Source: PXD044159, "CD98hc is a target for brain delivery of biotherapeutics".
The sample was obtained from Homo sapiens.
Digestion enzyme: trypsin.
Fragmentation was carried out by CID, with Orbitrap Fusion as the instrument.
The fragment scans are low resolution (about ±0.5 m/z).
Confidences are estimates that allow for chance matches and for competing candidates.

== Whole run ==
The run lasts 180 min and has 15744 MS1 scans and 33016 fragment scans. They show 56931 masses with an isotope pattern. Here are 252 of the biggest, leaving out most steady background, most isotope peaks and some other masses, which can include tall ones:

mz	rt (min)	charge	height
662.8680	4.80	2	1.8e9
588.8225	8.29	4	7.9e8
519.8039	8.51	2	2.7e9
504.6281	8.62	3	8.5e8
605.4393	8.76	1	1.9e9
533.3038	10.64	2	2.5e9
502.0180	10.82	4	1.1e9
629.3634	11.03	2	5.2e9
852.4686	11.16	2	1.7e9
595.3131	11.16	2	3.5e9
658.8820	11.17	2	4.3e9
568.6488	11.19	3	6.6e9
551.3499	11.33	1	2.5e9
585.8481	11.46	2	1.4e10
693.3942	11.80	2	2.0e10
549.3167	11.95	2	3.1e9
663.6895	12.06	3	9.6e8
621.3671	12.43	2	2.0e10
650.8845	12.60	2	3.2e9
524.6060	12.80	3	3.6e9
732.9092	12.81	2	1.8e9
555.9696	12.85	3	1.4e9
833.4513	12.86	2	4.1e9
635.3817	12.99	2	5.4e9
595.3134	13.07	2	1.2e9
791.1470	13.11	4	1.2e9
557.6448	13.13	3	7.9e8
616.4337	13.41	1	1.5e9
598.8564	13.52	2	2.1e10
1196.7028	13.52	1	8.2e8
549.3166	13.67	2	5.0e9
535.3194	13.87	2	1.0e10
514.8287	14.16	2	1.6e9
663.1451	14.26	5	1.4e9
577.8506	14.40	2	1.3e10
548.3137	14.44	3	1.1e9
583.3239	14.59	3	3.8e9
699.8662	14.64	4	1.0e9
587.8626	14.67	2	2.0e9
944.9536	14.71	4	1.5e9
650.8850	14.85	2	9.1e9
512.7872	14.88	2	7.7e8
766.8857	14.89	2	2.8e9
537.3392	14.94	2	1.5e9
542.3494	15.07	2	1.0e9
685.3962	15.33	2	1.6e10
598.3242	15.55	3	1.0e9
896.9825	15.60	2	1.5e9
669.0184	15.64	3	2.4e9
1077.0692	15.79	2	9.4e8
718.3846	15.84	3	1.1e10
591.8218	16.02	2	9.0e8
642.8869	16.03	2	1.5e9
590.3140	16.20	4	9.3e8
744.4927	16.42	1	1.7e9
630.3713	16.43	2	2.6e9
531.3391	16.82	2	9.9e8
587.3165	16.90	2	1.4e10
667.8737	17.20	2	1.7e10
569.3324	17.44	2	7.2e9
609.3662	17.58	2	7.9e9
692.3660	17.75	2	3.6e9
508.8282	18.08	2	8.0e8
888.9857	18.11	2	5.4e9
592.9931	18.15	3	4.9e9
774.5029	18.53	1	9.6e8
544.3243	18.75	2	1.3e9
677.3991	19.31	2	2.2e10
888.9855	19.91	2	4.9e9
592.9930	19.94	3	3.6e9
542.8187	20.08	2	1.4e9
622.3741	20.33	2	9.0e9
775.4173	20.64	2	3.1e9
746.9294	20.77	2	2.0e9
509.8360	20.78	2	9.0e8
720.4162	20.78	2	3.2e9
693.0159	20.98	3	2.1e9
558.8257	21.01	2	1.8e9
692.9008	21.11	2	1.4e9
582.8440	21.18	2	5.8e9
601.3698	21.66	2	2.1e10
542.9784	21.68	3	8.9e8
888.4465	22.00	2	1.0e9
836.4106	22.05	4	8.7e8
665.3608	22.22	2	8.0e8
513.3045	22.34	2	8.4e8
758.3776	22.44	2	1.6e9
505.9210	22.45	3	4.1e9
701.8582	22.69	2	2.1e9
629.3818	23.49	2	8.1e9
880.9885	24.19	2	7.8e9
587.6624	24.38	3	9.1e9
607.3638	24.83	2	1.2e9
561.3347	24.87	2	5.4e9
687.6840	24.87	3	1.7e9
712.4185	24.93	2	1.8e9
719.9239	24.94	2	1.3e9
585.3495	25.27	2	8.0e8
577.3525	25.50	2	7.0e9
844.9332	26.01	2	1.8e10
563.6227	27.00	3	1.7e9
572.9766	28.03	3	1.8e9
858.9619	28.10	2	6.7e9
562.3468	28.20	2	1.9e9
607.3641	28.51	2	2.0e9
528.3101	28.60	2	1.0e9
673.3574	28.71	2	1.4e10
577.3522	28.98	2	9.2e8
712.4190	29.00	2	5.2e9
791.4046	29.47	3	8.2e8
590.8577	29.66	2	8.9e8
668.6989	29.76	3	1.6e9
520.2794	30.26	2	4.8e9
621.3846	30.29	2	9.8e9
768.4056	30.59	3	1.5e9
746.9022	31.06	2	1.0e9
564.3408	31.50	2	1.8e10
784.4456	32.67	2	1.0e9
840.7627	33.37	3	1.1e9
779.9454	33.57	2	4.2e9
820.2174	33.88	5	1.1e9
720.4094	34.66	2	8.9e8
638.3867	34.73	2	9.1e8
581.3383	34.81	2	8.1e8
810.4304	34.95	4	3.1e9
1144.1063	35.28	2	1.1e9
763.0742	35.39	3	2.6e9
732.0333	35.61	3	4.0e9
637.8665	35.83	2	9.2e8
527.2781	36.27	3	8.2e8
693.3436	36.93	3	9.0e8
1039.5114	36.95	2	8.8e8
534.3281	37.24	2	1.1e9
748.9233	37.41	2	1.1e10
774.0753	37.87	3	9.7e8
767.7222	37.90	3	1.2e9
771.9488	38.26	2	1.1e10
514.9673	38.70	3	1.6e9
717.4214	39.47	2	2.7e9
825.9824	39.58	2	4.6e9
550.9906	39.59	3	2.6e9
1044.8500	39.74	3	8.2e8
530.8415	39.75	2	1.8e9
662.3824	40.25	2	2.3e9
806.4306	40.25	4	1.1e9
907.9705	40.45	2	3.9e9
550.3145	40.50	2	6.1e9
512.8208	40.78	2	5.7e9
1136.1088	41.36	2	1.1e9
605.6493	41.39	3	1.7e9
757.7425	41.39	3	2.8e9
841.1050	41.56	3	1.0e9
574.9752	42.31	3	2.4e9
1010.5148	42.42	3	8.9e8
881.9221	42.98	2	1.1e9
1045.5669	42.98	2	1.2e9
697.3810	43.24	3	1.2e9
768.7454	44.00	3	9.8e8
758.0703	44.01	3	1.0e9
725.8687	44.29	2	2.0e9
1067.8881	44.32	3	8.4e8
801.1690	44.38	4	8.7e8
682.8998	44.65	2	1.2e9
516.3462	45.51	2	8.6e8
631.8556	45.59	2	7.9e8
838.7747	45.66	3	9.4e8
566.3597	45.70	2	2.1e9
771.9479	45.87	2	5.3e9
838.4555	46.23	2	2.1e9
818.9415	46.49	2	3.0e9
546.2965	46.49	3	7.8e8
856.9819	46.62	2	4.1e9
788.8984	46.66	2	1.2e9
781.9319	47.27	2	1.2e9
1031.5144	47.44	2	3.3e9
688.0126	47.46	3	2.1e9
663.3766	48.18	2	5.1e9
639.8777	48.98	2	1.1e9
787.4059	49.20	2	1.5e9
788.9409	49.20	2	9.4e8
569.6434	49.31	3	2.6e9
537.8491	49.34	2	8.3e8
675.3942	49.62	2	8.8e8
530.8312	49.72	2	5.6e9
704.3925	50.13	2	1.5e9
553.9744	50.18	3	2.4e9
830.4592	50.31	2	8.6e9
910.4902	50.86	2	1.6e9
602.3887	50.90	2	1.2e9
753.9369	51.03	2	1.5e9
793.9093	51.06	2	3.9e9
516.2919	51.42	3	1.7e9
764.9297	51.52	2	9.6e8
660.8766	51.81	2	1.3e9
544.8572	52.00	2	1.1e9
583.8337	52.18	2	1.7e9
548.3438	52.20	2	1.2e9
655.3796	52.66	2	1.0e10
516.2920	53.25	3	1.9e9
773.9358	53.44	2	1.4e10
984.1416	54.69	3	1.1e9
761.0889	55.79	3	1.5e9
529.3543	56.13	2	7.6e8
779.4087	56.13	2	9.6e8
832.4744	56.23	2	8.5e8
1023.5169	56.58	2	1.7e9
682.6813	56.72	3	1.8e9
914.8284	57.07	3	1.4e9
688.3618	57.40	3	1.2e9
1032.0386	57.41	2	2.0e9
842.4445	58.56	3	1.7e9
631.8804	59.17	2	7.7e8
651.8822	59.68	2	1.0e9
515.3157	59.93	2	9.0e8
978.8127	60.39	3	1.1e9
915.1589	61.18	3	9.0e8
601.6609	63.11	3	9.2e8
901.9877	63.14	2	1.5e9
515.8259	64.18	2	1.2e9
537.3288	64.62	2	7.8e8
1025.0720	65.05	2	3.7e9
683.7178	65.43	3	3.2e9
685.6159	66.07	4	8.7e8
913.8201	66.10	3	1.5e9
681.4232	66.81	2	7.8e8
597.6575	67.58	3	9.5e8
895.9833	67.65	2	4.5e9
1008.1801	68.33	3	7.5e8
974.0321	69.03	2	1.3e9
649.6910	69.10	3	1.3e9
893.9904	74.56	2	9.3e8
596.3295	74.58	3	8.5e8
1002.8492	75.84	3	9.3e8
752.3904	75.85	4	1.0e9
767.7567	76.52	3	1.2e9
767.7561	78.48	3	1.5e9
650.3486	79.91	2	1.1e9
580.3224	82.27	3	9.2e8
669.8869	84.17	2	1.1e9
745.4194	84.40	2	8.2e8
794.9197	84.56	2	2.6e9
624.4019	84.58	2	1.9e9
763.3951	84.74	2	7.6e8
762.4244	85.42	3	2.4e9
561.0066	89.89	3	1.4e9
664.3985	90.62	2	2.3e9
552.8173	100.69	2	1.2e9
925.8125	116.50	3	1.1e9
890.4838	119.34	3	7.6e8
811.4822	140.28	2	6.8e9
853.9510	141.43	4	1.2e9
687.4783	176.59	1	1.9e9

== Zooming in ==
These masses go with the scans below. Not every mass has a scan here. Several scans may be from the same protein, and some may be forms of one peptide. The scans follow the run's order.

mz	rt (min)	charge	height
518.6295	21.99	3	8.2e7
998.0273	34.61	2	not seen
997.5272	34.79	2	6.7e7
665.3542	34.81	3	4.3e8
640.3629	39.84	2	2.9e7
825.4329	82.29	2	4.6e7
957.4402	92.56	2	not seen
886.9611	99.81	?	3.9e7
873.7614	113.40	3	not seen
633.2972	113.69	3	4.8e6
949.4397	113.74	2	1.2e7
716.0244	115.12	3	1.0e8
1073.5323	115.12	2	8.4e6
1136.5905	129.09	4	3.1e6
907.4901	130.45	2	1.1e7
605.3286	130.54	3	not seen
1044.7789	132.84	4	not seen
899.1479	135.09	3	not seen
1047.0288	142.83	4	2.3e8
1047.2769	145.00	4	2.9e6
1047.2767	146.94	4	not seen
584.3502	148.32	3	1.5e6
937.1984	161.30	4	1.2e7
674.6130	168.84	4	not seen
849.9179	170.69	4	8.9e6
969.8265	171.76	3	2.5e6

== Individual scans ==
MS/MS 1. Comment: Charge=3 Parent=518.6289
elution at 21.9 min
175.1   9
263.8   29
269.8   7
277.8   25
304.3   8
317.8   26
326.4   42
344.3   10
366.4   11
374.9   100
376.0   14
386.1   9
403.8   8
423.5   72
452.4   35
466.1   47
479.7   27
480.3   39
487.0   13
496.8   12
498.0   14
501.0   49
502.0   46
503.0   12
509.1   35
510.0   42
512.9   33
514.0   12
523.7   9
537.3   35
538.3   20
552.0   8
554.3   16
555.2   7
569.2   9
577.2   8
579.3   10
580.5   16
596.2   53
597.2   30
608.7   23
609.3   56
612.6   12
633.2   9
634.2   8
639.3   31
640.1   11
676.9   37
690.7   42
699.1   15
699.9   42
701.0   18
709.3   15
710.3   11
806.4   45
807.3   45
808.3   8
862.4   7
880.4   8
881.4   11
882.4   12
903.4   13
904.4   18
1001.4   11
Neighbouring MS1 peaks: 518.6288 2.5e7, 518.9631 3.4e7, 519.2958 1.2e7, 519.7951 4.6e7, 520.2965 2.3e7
Peak annotations: 175.1 y1, 277.8 b3 2+, 326.4 b4 2+, 374.9 b5 2+, 386.1 b1, 403.8 y8 2+, 423.5 b6 2+, 452.4 y9 2+ or y4, 480.3 b7 2+, 501.0 y10 2+, 509.1 y5, 512.9 precursor-H2O 3+, 523.7 b8 2+, 552.0 b9 2+, 554.3 b3, 555.2 b3 13C, 580.5 b10 2+, 596.2 y6, 609.3 b11 2+, 690.7 b12 2+, 709.3 y7, 806.4 y8, 903.4 y9
Interpretation: (tmt)-RPAPPPISGGGYR
ID confidence: 0.99

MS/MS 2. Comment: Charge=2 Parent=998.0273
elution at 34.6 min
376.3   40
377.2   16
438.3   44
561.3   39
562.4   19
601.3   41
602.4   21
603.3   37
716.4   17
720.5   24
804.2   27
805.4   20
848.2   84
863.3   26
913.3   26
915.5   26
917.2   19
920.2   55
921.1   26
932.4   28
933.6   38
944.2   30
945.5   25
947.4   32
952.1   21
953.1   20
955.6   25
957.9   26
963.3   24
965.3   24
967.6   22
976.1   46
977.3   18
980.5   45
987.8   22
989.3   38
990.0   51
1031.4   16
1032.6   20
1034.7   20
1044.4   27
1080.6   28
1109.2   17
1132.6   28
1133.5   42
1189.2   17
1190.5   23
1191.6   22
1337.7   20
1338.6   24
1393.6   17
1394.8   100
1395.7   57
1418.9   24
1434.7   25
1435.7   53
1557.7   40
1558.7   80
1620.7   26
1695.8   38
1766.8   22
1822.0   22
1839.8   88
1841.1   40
Peak annotations: 376.3 y1, 438.3 b2, 562.4 y3, 601.3 b3, 602.4 b3 13C, 805.4 y5, 848.2 y13 2+, 915.5 y6-H2O, 933.6 y6, 945.5 b7-H2O, 989.3 precursor-H2O 2+, 990.0 precursor-NH3 2+, 1032.6 y7, 1133.5 y8, 1190.5 b9, 1191.6 b9 13C, 1337.7 y10, 1394.8 y11, 1395.7 y11 13C, 1557.7 y12
Interpretation: (tmt)-AHYGGFTVQNEAN(deam)K(tmt)
ID confidence: 0.45
Could also be: (tmt)-AHYGGFTVQ(deam)NEANK(tmt) - 0.35; (tmt)-AHYGGFTVQN(deam)EANK(tmt) - 0.05; something else - 0.15
Too few site-determining ions to place the modification firmly.

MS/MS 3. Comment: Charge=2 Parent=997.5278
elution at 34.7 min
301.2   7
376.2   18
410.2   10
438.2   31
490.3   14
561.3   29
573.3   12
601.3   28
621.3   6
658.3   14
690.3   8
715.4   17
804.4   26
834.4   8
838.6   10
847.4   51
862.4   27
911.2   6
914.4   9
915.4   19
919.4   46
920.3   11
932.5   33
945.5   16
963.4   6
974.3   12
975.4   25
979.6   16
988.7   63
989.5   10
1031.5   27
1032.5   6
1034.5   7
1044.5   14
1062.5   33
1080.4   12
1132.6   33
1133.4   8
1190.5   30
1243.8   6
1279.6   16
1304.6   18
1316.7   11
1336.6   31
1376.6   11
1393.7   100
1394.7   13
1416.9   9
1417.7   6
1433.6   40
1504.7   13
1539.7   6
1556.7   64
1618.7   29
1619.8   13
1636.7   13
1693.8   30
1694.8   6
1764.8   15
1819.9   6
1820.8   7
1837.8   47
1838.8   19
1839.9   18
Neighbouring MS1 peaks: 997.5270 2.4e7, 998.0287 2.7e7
Peak annotations: 301.2 b1, 376.2 y1, 410.2 a2, 438.2 b2, 490.3 y2, 561.3 y3, 573.3 a3, 601.3 b3, 658.3 b4, 690.3 y4, 715.4 b5, 804.4 y5, 834.4 a6, 838.6 y13-H2O 2+, 847.4 y13 2+, 862.4 b6, 914.4 y6-H2O, 915.4 y6-NH3, 932.5 y6, 945.5 b7-H2O, 963.4 b7, 988.7 precursor-H2O 2+, 1031.5 y7, 1032.5 y7 13C, 1034.5 a8, 1044.5 b8-H2O, 1062.5 b8, 1132.6 y8, 1133.4 y8 13C, 1190.5 b9, 1279.6 y9, 1304.6 b10, 1336.6 y10, 1376.6 y11-NH3, 1393.7 y11, 1394.7 y11 13C, 1433.6 b11, 1504.7 b12, 1539.7 y12-NH3, 1556.7 y12, 1618.7 b13, 1619.8 b13 13C, 1693.8 y13, 1694.8 y13 13C
Interpretation: (tmt)-AHYGGFTVQNEANK(tmt)
ID confidence: 0.99

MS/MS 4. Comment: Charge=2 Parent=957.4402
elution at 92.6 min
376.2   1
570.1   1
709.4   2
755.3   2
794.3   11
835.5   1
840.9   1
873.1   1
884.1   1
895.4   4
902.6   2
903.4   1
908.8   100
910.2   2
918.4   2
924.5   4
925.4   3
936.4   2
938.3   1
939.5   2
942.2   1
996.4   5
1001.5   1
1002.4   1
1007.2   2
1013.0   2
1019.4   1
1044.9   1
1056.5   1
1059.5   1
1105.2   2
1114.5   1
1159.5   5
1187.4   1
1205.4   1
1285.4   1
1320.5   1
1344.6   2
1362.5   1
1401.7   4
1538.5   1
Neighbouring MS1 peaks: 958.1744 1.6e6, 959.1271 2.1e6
Peak annotations: 709.4 y4, 794.3 y11 2+, 895.4 y5, 918.4 b7, 996.4 y6, 1159.5 y7, 1401.7 y10
Interpretation: YYWGGQYTWDM(ox)AK(tmt)
ID confidence: 0.99

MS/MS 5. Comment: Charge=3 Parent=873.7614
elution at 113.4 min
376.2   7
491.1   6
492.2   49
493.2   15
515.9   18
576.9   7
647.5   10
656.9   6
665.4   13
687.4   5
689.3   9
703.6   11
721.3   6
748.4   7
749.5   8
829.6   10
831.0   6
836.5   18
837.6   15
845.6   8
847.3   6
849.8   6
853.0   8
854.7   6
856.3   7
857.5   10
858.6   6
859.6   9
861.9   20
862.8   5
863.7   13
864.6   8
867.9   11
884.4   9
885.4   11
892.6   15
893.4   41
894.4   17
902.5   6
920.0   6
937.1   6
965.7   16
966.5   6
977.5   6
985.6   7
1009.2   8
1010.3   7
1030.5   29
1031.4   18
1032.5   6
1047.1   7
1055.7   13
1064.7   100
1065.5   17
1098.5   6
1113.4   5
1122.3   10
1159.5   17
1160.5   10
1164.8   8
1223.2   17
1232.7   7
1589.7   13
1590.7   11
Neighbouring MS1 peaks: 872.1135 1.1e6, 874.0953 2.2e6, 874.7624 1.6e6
Peak annotations: 492.2 b2, 493.2 b2 13C, 515.9 y9 2+, 665.4 b10-H2O 2+, 687.4 y12 2+, 689.3 y6, 721.3 b5, 748.4 y20 3+, 836.5 y7, 867.9 precursor-H2O 3+, 884.4 b6, 892.6 b14 2+, 893.4 y8, 894.4 y8 13C, 965.7 b15 2+, 985.6 b7, 1030.5 y9, 1031.4 y9 13C, 1055.7 y19-H2O 2+, 1064.7 y19 2+, 1122.3 y20 2+, 1159.5 y10, 1160.5 y10 13C, 1223.2 b20 2+, 1589.7 b12, 1590.7 b12 13C
Interpretation: (tmt)-FDAGTYTC(cam)TTLEHGFSQTVVR
ID confidence: 0.99

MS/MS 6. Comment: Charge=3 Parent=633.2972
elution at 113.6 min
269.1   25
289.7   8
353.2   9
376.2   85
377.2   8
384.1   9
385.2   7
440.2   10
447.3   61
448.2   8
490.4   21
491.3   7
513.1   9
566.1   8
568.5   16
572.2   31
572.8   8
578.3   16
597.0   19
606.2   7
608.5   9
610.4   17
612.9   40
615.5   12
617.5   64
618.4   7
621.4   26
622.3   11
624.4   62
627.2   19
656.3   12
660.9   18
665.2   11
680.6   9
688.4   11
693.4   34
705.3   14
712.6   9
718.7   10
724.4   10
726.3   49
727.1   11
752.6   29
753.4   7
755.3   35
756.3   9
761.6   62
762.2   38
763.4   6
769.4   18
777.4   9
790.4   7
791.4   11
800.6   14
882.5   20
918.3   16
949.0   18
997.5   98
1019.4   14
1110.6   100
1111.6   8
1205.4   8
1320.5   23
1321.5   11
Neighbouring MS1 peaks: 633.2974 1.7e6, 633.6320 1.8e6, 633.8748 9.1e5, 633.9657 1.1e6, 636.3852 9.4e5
Peak annotations: 289.7 y3 2+, 376.2 y1, 377.2 y1 13C, 440.2 y5 2+, 447.3 y2, 448.2 y2 13C, 513.1 b3, 572.2 y7 2+, 578.3 y3, 627.2 b5, 660.9 b10 2+, 665.2 y9 2+, 693.4 y4, 726.3 b11 2+, 755.3 b6, 756.3 b6 13C, 761.6 b12 2+, 777.4 y11-H2O 2+, 918.3 b7, 1019.4 b8, 1205.4 b9, 1320.5 b10, 1321.5 b10 13C
Interpretation: YYWGGQYTWDMAK(tmt)
ID confidence: 0.99

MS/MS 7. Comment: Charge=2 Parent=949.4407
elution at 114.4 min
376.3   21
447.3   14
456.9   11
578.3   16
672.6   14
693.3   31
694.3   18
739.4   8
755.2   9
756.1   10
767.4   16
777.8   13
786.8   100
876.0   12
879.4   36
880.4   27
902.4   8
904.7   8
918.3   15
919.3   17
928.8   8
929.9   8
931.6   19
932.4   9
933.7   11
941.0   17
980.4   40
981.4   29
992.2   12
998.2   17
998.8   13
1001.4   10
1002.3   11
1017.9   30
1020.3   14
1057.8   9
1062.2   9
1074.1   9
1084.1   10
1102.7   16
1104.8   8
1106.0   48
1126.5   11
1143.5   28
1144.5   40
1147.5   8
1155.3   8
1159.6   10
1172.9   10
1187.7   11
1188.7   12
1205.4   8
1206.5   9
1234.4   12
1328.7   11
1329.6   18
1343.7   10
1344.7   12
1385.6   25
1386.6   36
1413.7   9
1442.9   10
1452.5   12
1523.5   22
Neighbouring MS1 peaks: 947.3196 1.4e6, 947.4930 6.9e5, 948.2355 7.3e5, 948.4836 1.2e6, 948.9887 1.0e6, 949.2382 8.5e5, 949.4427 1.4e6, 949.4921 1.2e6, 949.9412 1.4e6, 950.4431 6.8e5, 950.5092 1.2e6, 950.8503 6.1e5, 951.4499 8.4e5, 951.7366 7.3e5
Same neutral mass as scan 6, in a different charge state. Shared peaks include that scan's b6, b7, b9, y1, y2, y3 and y4.
Peak annotations: 376.3 y1, 447.3 y2, 578.3 y3, 693.3 y4, 694.3 y4 13C, 755.2 b6, 786.8 y11 2+, 879.4 y5, 918.3 b7, 980.4 y6, 981.4 y6 13C, 1001.4 b8-H2O, 1002.3 b8-NH3, 1126.5 y7-NH3, 1143.5 y7, 1205.4 b9, 1328.7 y9, 1385.6 y10
Interpretation: YYWGGQYTWDMAK(tmt)
ID confidence: 0.99

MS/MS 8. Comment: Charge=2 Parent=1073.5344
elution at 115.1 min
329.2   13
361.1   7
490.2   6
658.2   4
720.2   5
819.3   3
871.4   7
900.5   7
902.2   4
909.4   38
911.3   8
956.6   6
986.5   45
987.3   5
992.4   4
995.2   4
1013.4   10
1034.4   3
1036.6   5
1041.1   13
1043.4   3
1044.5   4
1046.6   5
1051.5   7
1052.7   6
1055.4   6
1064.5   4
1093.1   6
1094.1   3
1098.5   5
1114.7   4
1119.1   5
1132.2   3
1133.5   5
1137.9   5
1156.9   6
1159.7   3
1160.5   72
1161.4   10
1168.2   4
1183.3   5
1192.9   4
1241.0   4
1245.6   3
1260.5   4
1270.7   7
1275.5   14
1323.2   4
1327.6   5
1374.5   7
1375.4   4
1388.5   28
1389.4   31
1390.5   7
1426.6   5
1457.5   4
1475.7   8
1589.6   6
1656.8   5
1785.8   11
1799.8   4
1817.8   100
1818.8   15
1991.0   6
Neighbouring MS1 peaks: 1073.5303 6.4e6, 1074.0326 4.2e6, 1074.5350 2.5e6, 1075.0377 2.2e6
Peak annotations: 329.2 b1, 361.1 y2, 490.2 y3, 720.2 y5, 819.3 y6, 871.4 b6, 909.4 y15 2+, 986.5 b7, 1013.4 y8, 1064.5 precursor-H2O 2+, 1133.5 b8, 1160.5 y9, 1161.4 y9 13C, 1275.5 y10, 1327.6 b10, 1374.5 y11, 1375.4 y11 13C, 1426.6 b11, 1475.7 y12, 1589.6 y13, 1656.8 b13, 1785.8 b14, 1799.8 y15-H2O, 1817.8 y15, 1818.8 y15 13C
Interpretation: (tmt)-VPMNTVDFGHVTEEWR
ID confidence: 0.99

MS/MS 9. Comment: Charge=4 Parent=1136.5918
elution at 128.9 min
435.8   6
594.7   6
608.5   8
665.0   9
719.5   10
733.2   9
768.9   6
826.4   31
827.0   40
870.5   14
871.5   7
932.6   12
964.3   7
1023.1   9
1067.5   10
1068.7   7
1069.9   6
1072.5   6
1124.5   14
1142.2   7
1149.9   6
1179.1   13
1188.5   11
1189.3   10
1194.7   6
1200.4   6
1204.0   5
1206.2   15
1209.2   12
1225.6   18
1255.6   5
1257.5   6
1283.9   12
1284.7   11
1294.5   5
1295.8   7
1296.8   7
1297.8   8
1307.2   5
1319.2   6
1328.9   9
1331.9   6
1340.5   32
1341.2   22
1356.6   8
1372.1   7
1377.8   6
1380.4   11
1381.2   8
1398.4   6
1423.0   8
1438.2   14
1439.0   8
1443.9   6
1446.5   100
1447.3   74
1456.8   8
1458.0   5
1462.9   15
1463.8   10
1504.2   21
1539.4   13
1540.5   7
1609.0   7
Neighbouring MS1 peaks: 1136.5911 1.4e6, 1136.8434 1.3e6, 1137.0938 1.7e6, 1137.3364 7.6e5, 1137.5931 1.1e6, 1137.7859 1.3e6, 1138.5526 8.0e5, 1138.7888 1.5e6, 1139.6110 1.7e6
Peak annotations: 435.8 b4 2+, 608.5 b8 2+, 665.0 b9 2+, 733.2 b10 2+, 768.9 b11 2+, 826.4 b12 2+, 870.5 b4, 871.5 b4 13C, 1067.5 b17 2+, 1194.7 b19-H2O 2+, 1283.9 y22 2+, 1295.8 y35 3+, 1328.9 b9 or b33-H2O 3+, 1340.5 y23 2+, 1446.5 y25 2+, 1462.9 y12-H2O, 1463.8 y12-H2O 13C, 1504.2 y26 2+, 1539.4 y27 2+
Interpretation: (tmt)-K(tmt)APDAGGC(cam)LHADPDLGVLC(cam)PTGC(cam)QLQEALLQQERPIR at M+1
ID confidence: 0.40
Could also be: (tmt)-K(tmt)APDAGGC(cam)LHADPDLGVLC(cam)PTGC(cam)Q(deam)LQEALLQQERPIR - 0.15; (tmt)-K(tmt)APDAGGC(cam)LHADPDLGVLC(cam)PTGC(cam)QLQEALLQQ(deam)ERPIR - 0.10; (tmt)-K(tmt)APDAGGC(cam)LHADPDLGVLC(cam)PTGC(cam)QLQEALLQ(deam)QERPIR - 0.10; something else - 0.25

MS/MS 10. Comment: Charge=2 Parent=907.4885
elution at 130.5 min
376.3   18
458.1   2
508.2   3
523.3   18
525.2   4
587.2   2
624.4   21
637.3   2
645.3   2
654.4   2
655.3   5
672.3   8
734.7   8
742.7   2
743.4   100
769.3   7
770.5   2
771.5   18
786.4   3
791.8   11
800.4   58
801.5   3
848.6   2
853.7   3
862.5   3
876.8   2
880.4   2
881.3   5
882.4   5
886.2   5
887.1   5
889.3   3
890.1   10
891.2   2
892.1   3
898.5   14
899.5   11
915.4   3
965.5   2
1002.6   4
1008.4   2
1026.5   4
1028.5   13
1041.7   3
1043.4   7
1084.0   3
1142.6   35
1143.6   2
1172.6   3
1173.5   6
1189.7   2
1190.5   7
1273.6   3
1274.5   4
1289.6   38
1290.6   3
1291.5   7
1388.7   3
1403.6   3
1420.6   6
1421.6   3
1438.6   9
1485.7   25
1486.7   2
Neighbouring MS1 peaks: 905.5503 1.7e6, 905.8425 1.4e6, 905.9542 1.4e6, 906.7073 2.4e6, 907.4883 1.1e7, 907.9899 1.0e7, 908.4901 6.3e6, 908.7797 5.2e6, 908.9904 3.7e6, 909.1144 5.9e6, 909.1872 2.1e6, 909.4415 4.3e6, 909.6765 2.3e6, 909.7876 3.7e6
Peak annotations: 376.3 y1, 508.2 b5-NH3, 523.3 y2, 525.2 b5, 624.4 y3, 645.3 y8 2+, 654.4 b6-H2O, 655.3 b6-NH3, 672.3 b6, 743.4 y10 2+, 769.3 b7-NH3, 771.5 y4, 786.4 b7, 800.4 y11 2+, 898.5 precursor-H2O 2+, 899.5 y5, 915.4 b8, 1026.5 b9-NH3, 1028.5 y6, 1043.4 b9, 1142.6 y7, 1143.6 y7 13C, 1172.6 b10-H2O, 1173.5 b10-NH3, 1190.5 b10, 1273.6 b11-H2O, 1274.5 b11-NH3, 1289.6 y8, 1290.6 y8 13C, 1291.5 b11, 1388.7 y9, 1420.6 b12-H2O, 1438.6 b12, 1485.7 y10, 1486.7 y10 13C
Interpretation: TLNPVFNEQFTFK(tmt)
ID confidence: 0.99

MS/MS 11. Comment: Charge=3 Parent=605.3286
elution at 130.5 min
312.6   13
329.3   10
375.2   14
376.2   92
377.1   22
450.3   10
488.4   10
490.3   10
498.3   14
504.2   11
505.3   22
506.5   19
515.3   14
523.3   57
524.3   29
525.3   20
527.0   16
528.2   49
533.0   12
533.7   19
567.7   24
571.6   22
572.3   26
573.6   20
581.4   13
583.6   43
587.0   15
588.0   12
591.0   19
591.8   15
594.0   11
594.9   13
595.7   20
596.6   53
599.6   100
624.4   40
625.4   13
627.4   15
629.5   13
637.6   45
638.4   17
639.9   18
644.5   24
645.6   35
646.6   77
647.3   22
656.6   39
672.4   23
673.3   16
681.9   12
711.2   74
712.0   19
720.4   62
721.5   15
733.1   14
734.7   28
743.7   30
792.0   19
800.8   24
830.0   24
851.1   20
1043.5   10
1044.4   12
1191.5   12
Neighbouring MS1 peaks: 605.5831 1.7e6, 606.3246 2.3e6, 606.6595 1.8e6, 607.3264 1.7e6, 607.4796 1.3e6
The same neutral mass as scan 10, at another charge and at about the same time. The peaks in common include that scan's b6, b9, y1, y2, y3, y8 2+, y10 2+ and y11 2+.
Peak annotations: 329.3 b3, 376.2 y1, 377.1 y1 13C, 505.3 y2-H2O, 515.3 y6 2+, 523.3 y2, 587.0 b10-H2O 2+, 595.7 b10 2+, 599.6 precursor-H2O 3+, 624.4 y3, 625.4 y3 13C, 637.6 b11-H2O 2+, 645.6 y8 2+, 646.6 b11 2+, 672.4 b6, 743.7 y10 2+, 800.8 y11 2+, 1043.5 b9
Interpretation: TLNPVFNEQFTFK(tmt)
ID confidence: 0.99

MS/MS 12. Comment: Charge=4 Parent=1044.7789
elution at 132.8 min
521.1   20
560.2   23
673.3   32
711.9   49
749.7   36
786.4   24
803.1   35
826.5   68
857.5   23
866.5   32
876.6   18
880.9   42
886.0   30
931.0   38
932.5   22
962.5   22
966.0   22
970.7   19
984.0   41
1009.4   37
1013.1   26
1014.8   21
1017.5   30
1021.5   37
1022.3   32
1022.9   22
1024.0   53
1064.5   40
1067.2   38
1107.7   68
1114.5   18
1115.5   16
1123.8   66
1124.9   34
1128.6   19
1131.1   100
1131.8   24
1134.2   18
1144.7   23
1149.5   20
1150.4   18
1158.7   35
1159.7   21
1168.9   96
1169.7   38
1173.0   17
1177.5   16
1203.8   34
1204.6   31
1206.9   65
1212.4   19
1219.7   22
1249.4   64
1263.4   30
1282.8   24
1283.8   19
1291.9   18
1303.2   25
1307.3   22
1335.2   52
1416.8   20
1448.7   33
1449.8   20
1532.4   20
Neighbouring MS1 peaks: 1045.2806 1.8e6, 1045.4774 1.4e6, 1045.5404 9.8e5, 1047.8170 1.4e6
Peak annotations: 560.2 y4, 673.3 y5, 711.9 b17 3+, 749.7 b18 3+, 786.4 y6, 803.1 b19 3+, 826.5 b12 2+, 857.5 y7, 886.0 y15 2+, 932.5 b14 2+, 966.0 y16 2+, 984.0 b24 3+, 1017.5 b16 2+, 1022.9 y17 2+, 1064.5 b26 3+, 1067.2 b17 2+, 1114.5 y9, 1115.5 y9 13C, 1123.8 b18 2+, 1131.1 b28 3+, 1168.9 b29 3+, 1203.8 b19 2+, 1263.4 y22 2+, 1291.9 b32 3+
Interpretation: (tmt)-K(tmt)APDAGGC(cam)LHADPDLGVLC(cam)PTGC(cam)QLQEALLQQER
ID confidence: 0.90

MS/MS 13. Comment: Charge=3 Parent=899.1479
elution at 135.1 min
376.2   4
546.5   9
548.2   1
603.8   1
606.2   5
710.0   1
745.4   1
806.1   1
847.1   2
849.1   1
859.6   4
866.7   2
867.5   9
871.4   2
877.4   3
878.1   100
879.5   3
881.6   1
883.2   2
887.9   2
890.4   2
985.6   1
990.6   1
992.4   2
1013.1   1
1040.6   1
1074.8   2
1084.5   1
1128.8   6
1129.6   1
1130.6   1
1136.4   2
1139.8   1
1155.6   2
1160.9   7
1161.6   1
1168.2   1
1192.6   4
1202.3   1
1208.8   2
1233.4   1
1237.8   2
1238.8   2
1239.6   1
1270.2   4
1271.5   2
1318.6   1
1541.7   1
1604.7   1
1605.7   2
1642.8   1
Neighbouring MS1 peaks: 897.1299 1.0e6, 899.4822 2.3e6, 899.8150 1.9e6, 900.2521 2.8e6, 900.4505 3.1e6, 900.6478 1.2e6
Peak annotations: 376.2 y1, 546.5 y5 2+, 1160.9 b16 2+
Interpretation: (tmt)-MGPTELLIEM(ox)EDWK(tmt)GDK(tmt)
ID confidence: 0.90

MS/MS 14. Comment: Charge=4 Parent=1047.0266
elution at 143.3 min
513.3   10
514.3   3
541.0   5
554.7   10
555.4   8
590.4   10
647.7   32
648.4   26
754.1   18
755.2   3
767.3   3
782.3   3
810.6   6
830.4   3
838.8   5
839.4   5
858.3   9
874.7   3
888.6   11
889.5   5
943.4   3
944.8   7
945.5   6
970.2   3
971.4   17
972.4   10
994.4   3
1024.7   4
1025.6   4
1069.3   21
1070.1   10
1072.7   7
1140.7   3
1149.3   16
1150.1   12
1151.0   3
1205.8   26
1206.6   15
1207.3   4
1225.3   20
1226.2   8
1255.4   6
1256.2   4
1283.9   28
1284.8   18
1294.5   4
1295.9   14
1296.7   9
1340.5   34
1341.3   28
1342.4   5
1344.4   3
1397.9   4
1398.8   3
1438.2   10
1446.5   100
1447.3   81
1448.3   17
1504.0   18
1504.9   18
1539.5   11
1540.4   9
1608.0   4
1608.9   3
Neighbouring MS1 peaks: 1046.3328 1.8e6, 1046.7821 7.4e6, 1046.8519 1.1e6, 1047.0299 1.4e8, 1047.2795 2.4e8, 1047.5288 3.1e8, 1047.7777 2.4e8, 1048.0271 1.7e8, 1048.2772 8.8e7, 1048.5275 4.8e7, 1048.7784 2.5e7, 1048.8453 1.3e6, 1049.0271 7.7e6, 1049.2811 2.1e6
Peak annotations: 513.3 b3, 514.3 b3 13C, 554.7 b9 2+, 590.4 b10 2+, 647.7 b11 2+, 754.1 b13 2+, 810.6 b14 2+, 858.3 b7, 888.6 b16 2+, 970.2 y16 2+, 971.4 b8, 972.4 b8 13C, 1069.3 y18 2+, 1149.3 y19 2+, 1205.8 y20 2+, 1206.6 y10-NH3, 1225.3 y33 3+, 1255.4 y21 2+, 1283.9 y22 2+, 1294.5 b11, 1295.9 y35 3+, 1340.5 y23 2+, 1397.9 y24 2+, 1446.5 y25 2+, 1504.0 y26 2+, 1539.5 y27 2+, 1608.0 y28 2+
Interpretation: (tmt)-APDAGGC(cam)LHADPDLGVLC(cam)PTGC(cam)QLQEALLQQERPIR
ID confidence: 0.90

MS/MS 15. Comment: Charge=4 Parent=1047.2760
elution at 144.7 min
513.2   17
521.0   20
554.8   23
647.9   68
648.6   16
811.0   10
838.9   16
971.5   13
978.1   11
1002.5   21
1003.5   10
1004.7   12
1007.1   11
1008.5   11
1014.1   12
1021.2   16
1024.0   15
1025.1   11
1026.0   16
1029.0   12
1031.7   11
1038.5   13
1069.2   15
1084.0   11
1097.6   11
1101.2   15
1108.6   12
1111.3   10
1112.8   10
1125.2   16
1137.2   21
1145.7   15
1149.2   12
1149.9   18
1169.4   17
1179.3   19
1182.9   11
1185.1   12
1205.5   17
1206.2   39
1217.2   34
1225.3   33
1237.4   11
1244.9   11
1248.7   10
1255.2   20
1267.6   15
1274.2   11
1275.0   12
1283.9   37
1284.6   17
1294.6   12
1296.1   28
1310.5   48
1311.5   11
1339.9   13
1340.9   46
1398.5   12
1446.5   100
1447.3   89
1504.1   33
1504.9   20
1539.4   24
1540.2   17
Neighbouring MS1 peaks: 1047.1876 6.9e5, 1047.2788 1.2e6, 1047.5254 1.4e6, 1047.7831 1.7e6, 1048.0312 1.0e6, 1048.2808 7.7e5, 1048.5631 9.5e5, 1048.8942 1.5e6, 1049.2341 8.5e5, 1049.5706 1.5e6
Peak annotations: 513.2 b3, 554.8 b9 2+, 647.9 b11 2+, 838.9 b15 2+, 971.5 b8, 1069.2 y18 2+, 1108.6 b9, 1149.2 y19 2+, 1225.3 y33 3+, 1255.2 y21 2+, 1283.9 y22 2+, 1294.6 b11, 1446.5 y25 2+, 1504.1 y26 2+, 1539.4 y27 2+
Interpretation: (tmt)-APDAGGC(cam)LHADPDLGVLC(cam)PTGC(cam)QLQEALLQQERPIR at M+1
ID confidence: 0.80
Could also be: something else - 0.20

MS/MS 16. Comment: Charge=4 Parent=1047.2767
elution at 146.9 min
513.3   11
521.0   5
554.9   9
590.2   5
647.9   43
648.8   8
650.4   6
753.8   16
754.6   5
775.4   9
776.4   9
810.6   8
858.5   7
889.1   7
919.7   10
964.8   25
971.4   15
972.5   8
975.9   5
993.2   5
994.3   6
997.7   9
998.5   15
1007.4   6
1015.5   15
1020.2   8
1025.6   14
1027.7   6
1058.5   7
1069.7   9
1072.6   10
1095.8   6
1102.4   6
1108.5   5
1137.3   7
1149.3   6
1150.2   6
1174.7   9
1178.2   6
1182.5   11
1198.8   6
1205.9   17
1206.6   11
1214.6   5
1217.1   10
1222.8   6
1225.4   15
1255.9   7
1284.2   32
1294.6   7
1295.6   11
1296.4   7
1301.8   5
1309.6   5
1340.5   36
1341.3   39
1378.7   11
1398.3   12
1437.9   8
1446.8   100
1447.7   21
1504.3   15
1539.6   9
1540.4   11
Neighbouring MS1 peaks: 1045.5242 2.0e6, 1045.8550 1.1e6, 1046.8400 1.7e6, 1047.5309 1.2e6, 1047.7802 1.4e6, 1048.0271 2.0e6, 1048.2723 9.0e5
Peak annotations: 513.3 b3, 521.0 y8 2+, 554.9 b9 2+, 590.2 b10 2+, 647.9 b11 2+, 753.8 b13 2+, 810.6 b14 2+, 858.5 b7, 971.4 b8, 972.5 b8 13C, 1069.7 y18 2+, 1072.6 y28 3+, 1108.5 b9, 1225.4 y33 3+, 1255.9 y21 2+, 1284.2 y22 2+, 1294.6 b11, 1340.5 y23 2+, 1398.3 y24 2+, 1437.9 y25-H2O 2+, 1446.8 y25 2+, 1504.3 y26 2+
Interpretation: (tmt)-APDAGGC(cam)LHADPDLGVLC(cam)PTGC(cam)QLQEALLQQ(deam)ERPIR
ID confidence: 0.15
Could also be: (tmt)-APDAGGC(cam)LHADPDLGVLC(cam)PTGC(cam)QLQEALLQ(deam)QERPIR - 0.10; (tmt)-APDAGGC(cam)LHADPDLGVLC(cam)PTGC(cam)QLQ(deam)EALLQQERPIR - 0.10; (tmt)-APDAGGC(cam)LHADPDLGVLC(cam)PTGC(cam)Q(deam)LQEALLQQERPIR - 0.05; something else - 0.60
Too few site-determining ions to place the modification firmly.

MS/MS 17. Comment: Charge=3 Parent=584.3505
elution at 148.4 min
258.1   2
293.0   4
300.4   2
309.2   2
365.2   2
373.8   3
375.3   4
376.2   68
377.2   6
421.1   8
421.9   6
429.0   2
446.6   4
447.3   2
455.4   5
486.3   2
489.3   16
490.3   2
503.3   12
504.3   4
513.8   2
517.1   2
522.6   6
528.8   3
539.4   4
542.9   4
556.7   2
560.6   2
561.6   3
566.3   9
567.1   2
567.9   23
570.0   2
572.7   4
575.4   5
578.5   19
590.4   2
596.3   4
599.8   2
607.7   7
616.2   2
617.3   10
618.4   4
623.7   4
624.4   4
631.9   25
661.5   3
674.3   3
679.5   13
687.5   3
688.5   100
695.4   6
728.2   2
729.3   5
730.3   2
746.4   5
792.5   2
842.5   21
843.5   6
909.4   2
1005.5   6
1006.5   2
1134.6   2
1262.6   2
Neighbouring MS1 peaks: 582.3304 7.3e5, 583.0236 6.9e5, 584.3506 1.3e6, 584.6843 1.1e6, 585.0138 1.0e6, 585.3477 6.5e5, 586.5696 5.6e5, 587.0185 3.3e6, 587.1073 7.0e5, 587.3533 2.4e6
Peak annotations: 365.2 b5 2+, 373.8 y4 2+, 376.2 y1, 377.2 y1 13C, 455.4 y5 2+, 489.3 y2, 490.3 y2 13C, 567.9 b8 2+, 578.5 precursor-H2O 3+, 616.2 b4, 617.3 y3, 618.4 y3 13C, 631.9 b9 2+, 679.5 b10-H2O 2+, 688.5 b10 2+, 746.4 y4, 842.5 b6, 843.5 b6 13C, 909.4 y5, 1005.5 b7, 1006.5 b7 13C, 1134.6 b8, 1262.6 b9
Interpretation: (tmt)-EGLSLIYEQLK(tmt)
ID confidence: 0.99

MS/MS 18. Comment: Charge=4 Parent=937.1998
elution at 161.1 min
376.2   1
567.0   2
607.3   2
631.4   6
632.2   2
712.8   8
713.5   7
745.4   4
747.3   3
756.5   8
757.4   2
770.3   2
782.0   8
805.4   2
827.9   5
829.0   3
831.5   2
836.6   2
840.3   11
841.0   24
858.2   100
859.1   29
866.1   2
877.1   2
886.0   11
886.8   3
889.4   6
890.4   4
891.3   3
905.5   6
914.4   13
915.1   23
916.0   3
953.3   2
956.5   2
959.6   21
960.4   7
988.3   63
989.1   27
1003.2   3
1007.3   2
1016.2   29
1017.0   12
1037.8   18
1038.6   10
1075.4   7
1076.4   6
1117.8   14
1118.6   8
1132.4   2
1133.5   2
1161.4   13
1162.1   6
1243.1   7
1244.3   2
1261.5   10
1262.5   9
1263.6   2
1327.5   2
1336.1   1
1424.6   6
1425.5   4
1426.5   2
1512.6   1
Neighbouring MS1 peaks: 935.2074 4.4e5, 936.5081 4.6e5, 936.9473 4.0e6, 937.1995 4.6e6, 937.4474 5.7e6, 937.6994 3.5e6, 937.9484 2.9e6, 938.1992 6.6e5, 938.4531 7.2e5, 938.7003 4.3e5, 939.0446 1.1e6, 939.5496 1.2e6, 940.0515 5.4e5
Peak annotations: 712.8 b10 2+, 745.4 y14 2+, 858.2 y16 2+, 886.0 b13 2+, 889.4 b6, 890.4 b6 13C, 915.1 y17 2+, 953.3 y25 3+, 959.6 b14 2+, 988.3 y18 2+, 1016.2 b15 2+, 1037.8 y19 2+, 1075.4 b7, 1076.4 b7 13C, 1117.8 y20 2+, 1132.4 b8, 1133.5 b8 13C, 1161.4 y21 2+, 1261.5 b9 or y12, 1424.6 b10, 1425.5 b10 13C
Interpretation: (tmt)-VDSDDQWGEYSC(cam)VFLPEPMGTANIQ(deam)LHGPPR
ID confidence: 0.50
Could also be: (tmt)-VDSDDQWGEYSC(cam)VFLPEPMGTANIQLHGPPR at M+1 - 0.15; (tmt)-VDSDDQWGEYSC(cam)VFLPEPMGTAN(deam)IQLHGPPR - 0.10; something else - 0.25

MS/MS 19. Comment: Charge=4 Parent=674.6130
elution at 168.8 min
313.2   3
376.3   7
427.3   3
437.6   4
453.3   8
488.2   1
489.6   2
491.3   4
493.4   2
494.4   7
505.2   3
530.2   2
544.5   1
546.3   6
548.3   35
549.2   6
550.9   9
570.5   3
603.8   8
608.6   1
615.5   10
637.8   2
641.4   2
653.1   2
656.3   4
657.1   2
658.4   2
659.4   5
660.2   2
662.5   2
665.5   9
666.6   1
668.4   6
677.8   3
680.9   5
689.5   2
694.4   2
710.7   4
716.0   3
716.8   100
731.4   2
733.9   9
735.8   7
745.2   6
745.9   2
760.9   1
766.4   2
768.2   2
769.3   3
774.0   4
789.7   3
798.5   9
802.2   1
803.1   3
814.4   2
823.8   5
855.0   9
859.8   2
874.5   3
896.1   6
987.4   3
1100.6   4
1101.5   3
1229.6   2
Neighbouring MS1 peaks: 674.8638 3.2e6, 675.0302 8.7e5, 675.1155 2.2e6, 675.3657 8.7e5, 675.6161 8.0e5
Peak annotations: 376.3 y1, 453.3 y4 2+, 491.3 y2, 530.2 y3-H2O, 546.3 y5 2+, 548.3 y3, 549.2 y3 13C, 550.9 b8 2+, 603.8 y6 2+, 615.5 b9 2+, 668.4 y7 2+, 680.9 b10 2+, 733.9 y8 2+, 798.5 y9 2+, 803.1 b12 2+, 855.0 y10 2+, 874.5 b6, 896.1 b13 2+, 987.4 b7, 1100.6 b8, 1101.5 b8 13C, 1229.6 b9
Interpretation: (tmt)-M(ox)GPTELLIEMEDWK(tmt)GDK(tmt)
ID confidence: 0.99

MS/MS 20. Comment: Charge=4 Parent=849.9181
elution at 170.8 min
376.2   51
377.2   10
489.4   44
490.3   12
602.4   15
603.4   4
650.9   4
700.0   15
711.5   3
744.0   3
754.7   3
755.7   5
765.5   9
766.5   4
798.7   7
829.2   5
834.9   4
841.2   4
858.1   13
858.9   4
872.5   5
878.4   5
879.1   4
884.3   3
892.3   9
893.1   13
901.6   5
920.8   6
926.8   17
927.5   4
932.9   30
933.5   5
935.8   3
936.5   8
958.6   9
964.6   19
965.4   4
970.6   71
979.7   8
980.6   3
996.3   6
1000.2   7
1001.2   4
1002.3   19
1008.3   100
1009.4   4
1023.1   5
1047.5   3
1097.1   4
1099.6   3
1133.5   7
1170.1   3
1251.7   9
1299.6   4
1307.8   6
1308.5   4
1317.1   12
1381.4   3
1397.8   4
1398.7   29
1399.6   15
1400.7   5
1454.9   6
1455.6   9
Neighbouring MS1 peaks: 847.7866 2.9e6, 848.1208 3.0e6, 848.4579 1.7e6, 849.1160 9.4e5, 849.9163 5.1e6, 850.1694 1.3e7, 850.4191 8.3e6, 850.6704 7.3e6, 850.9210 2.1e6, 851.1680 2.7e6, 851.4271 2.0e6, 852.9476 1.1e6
Peak annotations: 376.2 y1, 377.2 y1 13C, 489.4 y2, 490.3 y2 13C, 602.4 y3, 603.4 y3 13C, 700.0 b13 2+, 711.5 y9 2+, 765.5 y4, 766.5 y4 13C, 858.1 b16 2+, 892.3 b17-H2O 2+ or y13 2+, 901.6 b17 2+, 1023.1 b20-H2O 2+, 1099.6 b10, 1299.6 b12, 1398.7 b13, 1399.6 b13 13C
Interpretation: NSVDELNNNVEAVSQTSSSSFQYMYLLK(tmt)
ID confidence: 0.90

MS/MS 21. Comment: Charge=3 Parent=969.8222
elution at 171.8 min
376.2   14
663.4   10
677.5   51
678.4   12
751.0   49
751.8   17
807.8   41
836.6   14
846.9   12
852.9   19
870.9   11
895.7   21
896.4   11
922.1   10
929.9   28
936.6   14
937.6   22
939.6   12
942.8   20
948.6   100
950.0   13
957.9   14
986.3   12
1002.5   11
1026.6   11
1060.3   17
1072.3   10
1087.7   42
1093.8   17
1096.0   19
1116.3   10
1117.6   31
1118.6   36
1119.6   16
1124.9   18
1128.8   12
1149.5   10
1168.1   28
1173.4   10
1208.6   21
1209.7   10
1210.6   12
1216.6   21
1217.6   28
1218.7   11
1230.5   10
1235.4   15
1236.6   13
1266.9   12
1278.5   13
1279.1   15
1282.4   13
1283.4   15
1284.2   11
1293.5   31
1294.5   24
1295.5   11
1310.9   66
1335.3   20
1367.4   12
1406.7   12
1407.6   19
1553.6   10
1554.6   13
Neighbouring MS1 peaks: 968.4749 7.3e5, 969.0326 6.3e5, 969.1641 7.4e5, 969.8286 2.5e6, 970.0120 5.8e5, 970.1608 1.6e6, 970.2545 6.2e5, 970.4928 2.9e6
Peak annotations: 751.0 b11 2+, 807.8 b12 2+, 836.6 b13 2+, 895.7 y15 2+, 1060.3 b17 2+, 1118.6 b8, 1119.6 b8 13C, 1124.9 b18 2+, 1149.5 y9, 1217.6 b9, 1218.7 b9 13C, 1283.4 y22 2+, 1293.5 y11, 1294.5 y11 13C, 1310.9 b21 2+, 1367.4 b22 2+, 1406.7 y12, 1553.6 y13
Interpretation: (tmt)-LLLN(deam)GFDDVHFLGSNVM(ox)EEQDLR
ID confidence: 0.30
Could also be: something else - 0.70

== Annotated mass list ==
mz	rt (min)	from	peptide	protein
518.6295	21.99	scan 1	(tmt)-RPAPPPISGGGYR	FGB
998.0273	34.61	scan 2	(tmt)-AHYGGFTVQNEAN(deam)K(tmt) (site uncertain)	FGB
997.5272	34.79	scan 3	(tmt)-AHYGGFTVQNEANK(tmt)	FGB
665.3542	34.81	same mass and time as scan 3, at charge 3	(tmt)-AHYGGFTVQNEANK(tmt)	FGB
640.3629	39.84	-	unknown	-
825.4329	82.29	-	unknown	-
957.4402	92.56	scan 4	YYWGGQYTWDM(ox)AK(tmt)	FGB
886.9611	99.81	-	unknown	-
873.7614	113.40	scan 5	(tmt)-FDAGTYTC(cam)TTLEHGFSQTVVR	SEMA3G
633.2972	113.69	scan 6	YYWGGQYTWDMAK(tmt)	FGB
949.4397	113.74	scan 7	YYWGGQYTWDMAK(tmt)	FGB
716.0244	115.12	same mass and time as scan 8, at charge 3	(tmt)-VPMNTVDFGHVTEEWR	SYT1
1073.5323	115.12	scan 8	(tmt)-VPMNTVDFGHVTEEWR	SYT1
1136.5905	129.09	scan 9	(tmt)-K(tmt)APDAGGC(cam)LHADPDLGVLC(cam)PTGC(cam)QLQEALLQQERPIR at M+1 (only a guess)	FGB, if the peptide is right
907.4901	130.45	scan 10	TLNPVFNEQFTFK(tmt)	SYT1
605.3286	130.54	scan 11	TLNPVFNEQFTFK(tmt)	SYT1
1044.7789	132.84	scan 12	(tmt)-K(tmt)APDAGGC(cam)LHADPDLGVLC(cam)PTGC(cam)QLQEALLQQER	FGB
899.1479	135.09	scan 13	(tmt)-MGPTELLIEM(ox)EDWK(tmt)GDK(tmt)	FGB
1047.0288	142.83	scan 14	(tmt)-APDAGGC(cam)LHADPDLGVLC(cam)PTGC(cam)QLQEALLQQERPIR	FGB
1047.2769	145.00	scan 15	(tmt)-APDAGGC(cam)LHADPDLGVLC(cam)PTGC(cam)QLQEALLQQERPIR at M+1 (uncertain)	FGB, if the peptide is right
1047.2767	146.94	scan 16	(tmt)-APDAGGC(cam)LHADPDLGVLC(cam)PTGC(cam)QLQEALLQQ(deam)ERPIR (only a guess)	FGB, if the peptide is right
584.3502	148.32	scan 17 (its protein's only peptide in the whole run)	(tmt)-EGLSLIYEQLK(tmt)	UPF2 (rests on one peptide)
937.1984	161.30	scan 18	(tmt)-VDSDDQWGEYSC(cam)VFLPEPMGTANIQ(deam)LHGPPR (uncertain)	BSG, if the peptide is right
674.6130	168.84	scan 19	(tmt)-M(ox)GPTELLIEMEDWK(tmt)GDK(tmt)	FGB
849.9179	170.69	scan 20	NSVDELNNNVEAVSQTSSSSFQYMYLLK(tmt)	FGB
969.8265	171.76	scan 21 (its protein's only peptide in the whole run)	(tmt)-LLLN(deam)GFDDVHFLGSNVM(ox)EEQDLR (only a guess)	ANKS1A, if the peptide is right (rests on one peptide)

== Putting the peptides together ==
- Scans 1, 2, 3, 4, 6, 7, 12, 13, 14, 19 and 20: 7 peptides of Fibrinogen beta chain (FGB, P02675). These scans cover residues 60-72, 88-152, 335-351, 354-367 and 446-458 of its 491 residues. Scans 9, 15 and 16 may belong here too.
- Scans 8, 10 and 11: 2 peptides of Synaptotagmin-1 (SYT1, P21579). These scans cover residues 202-214 and 246-261 of its 422 residues.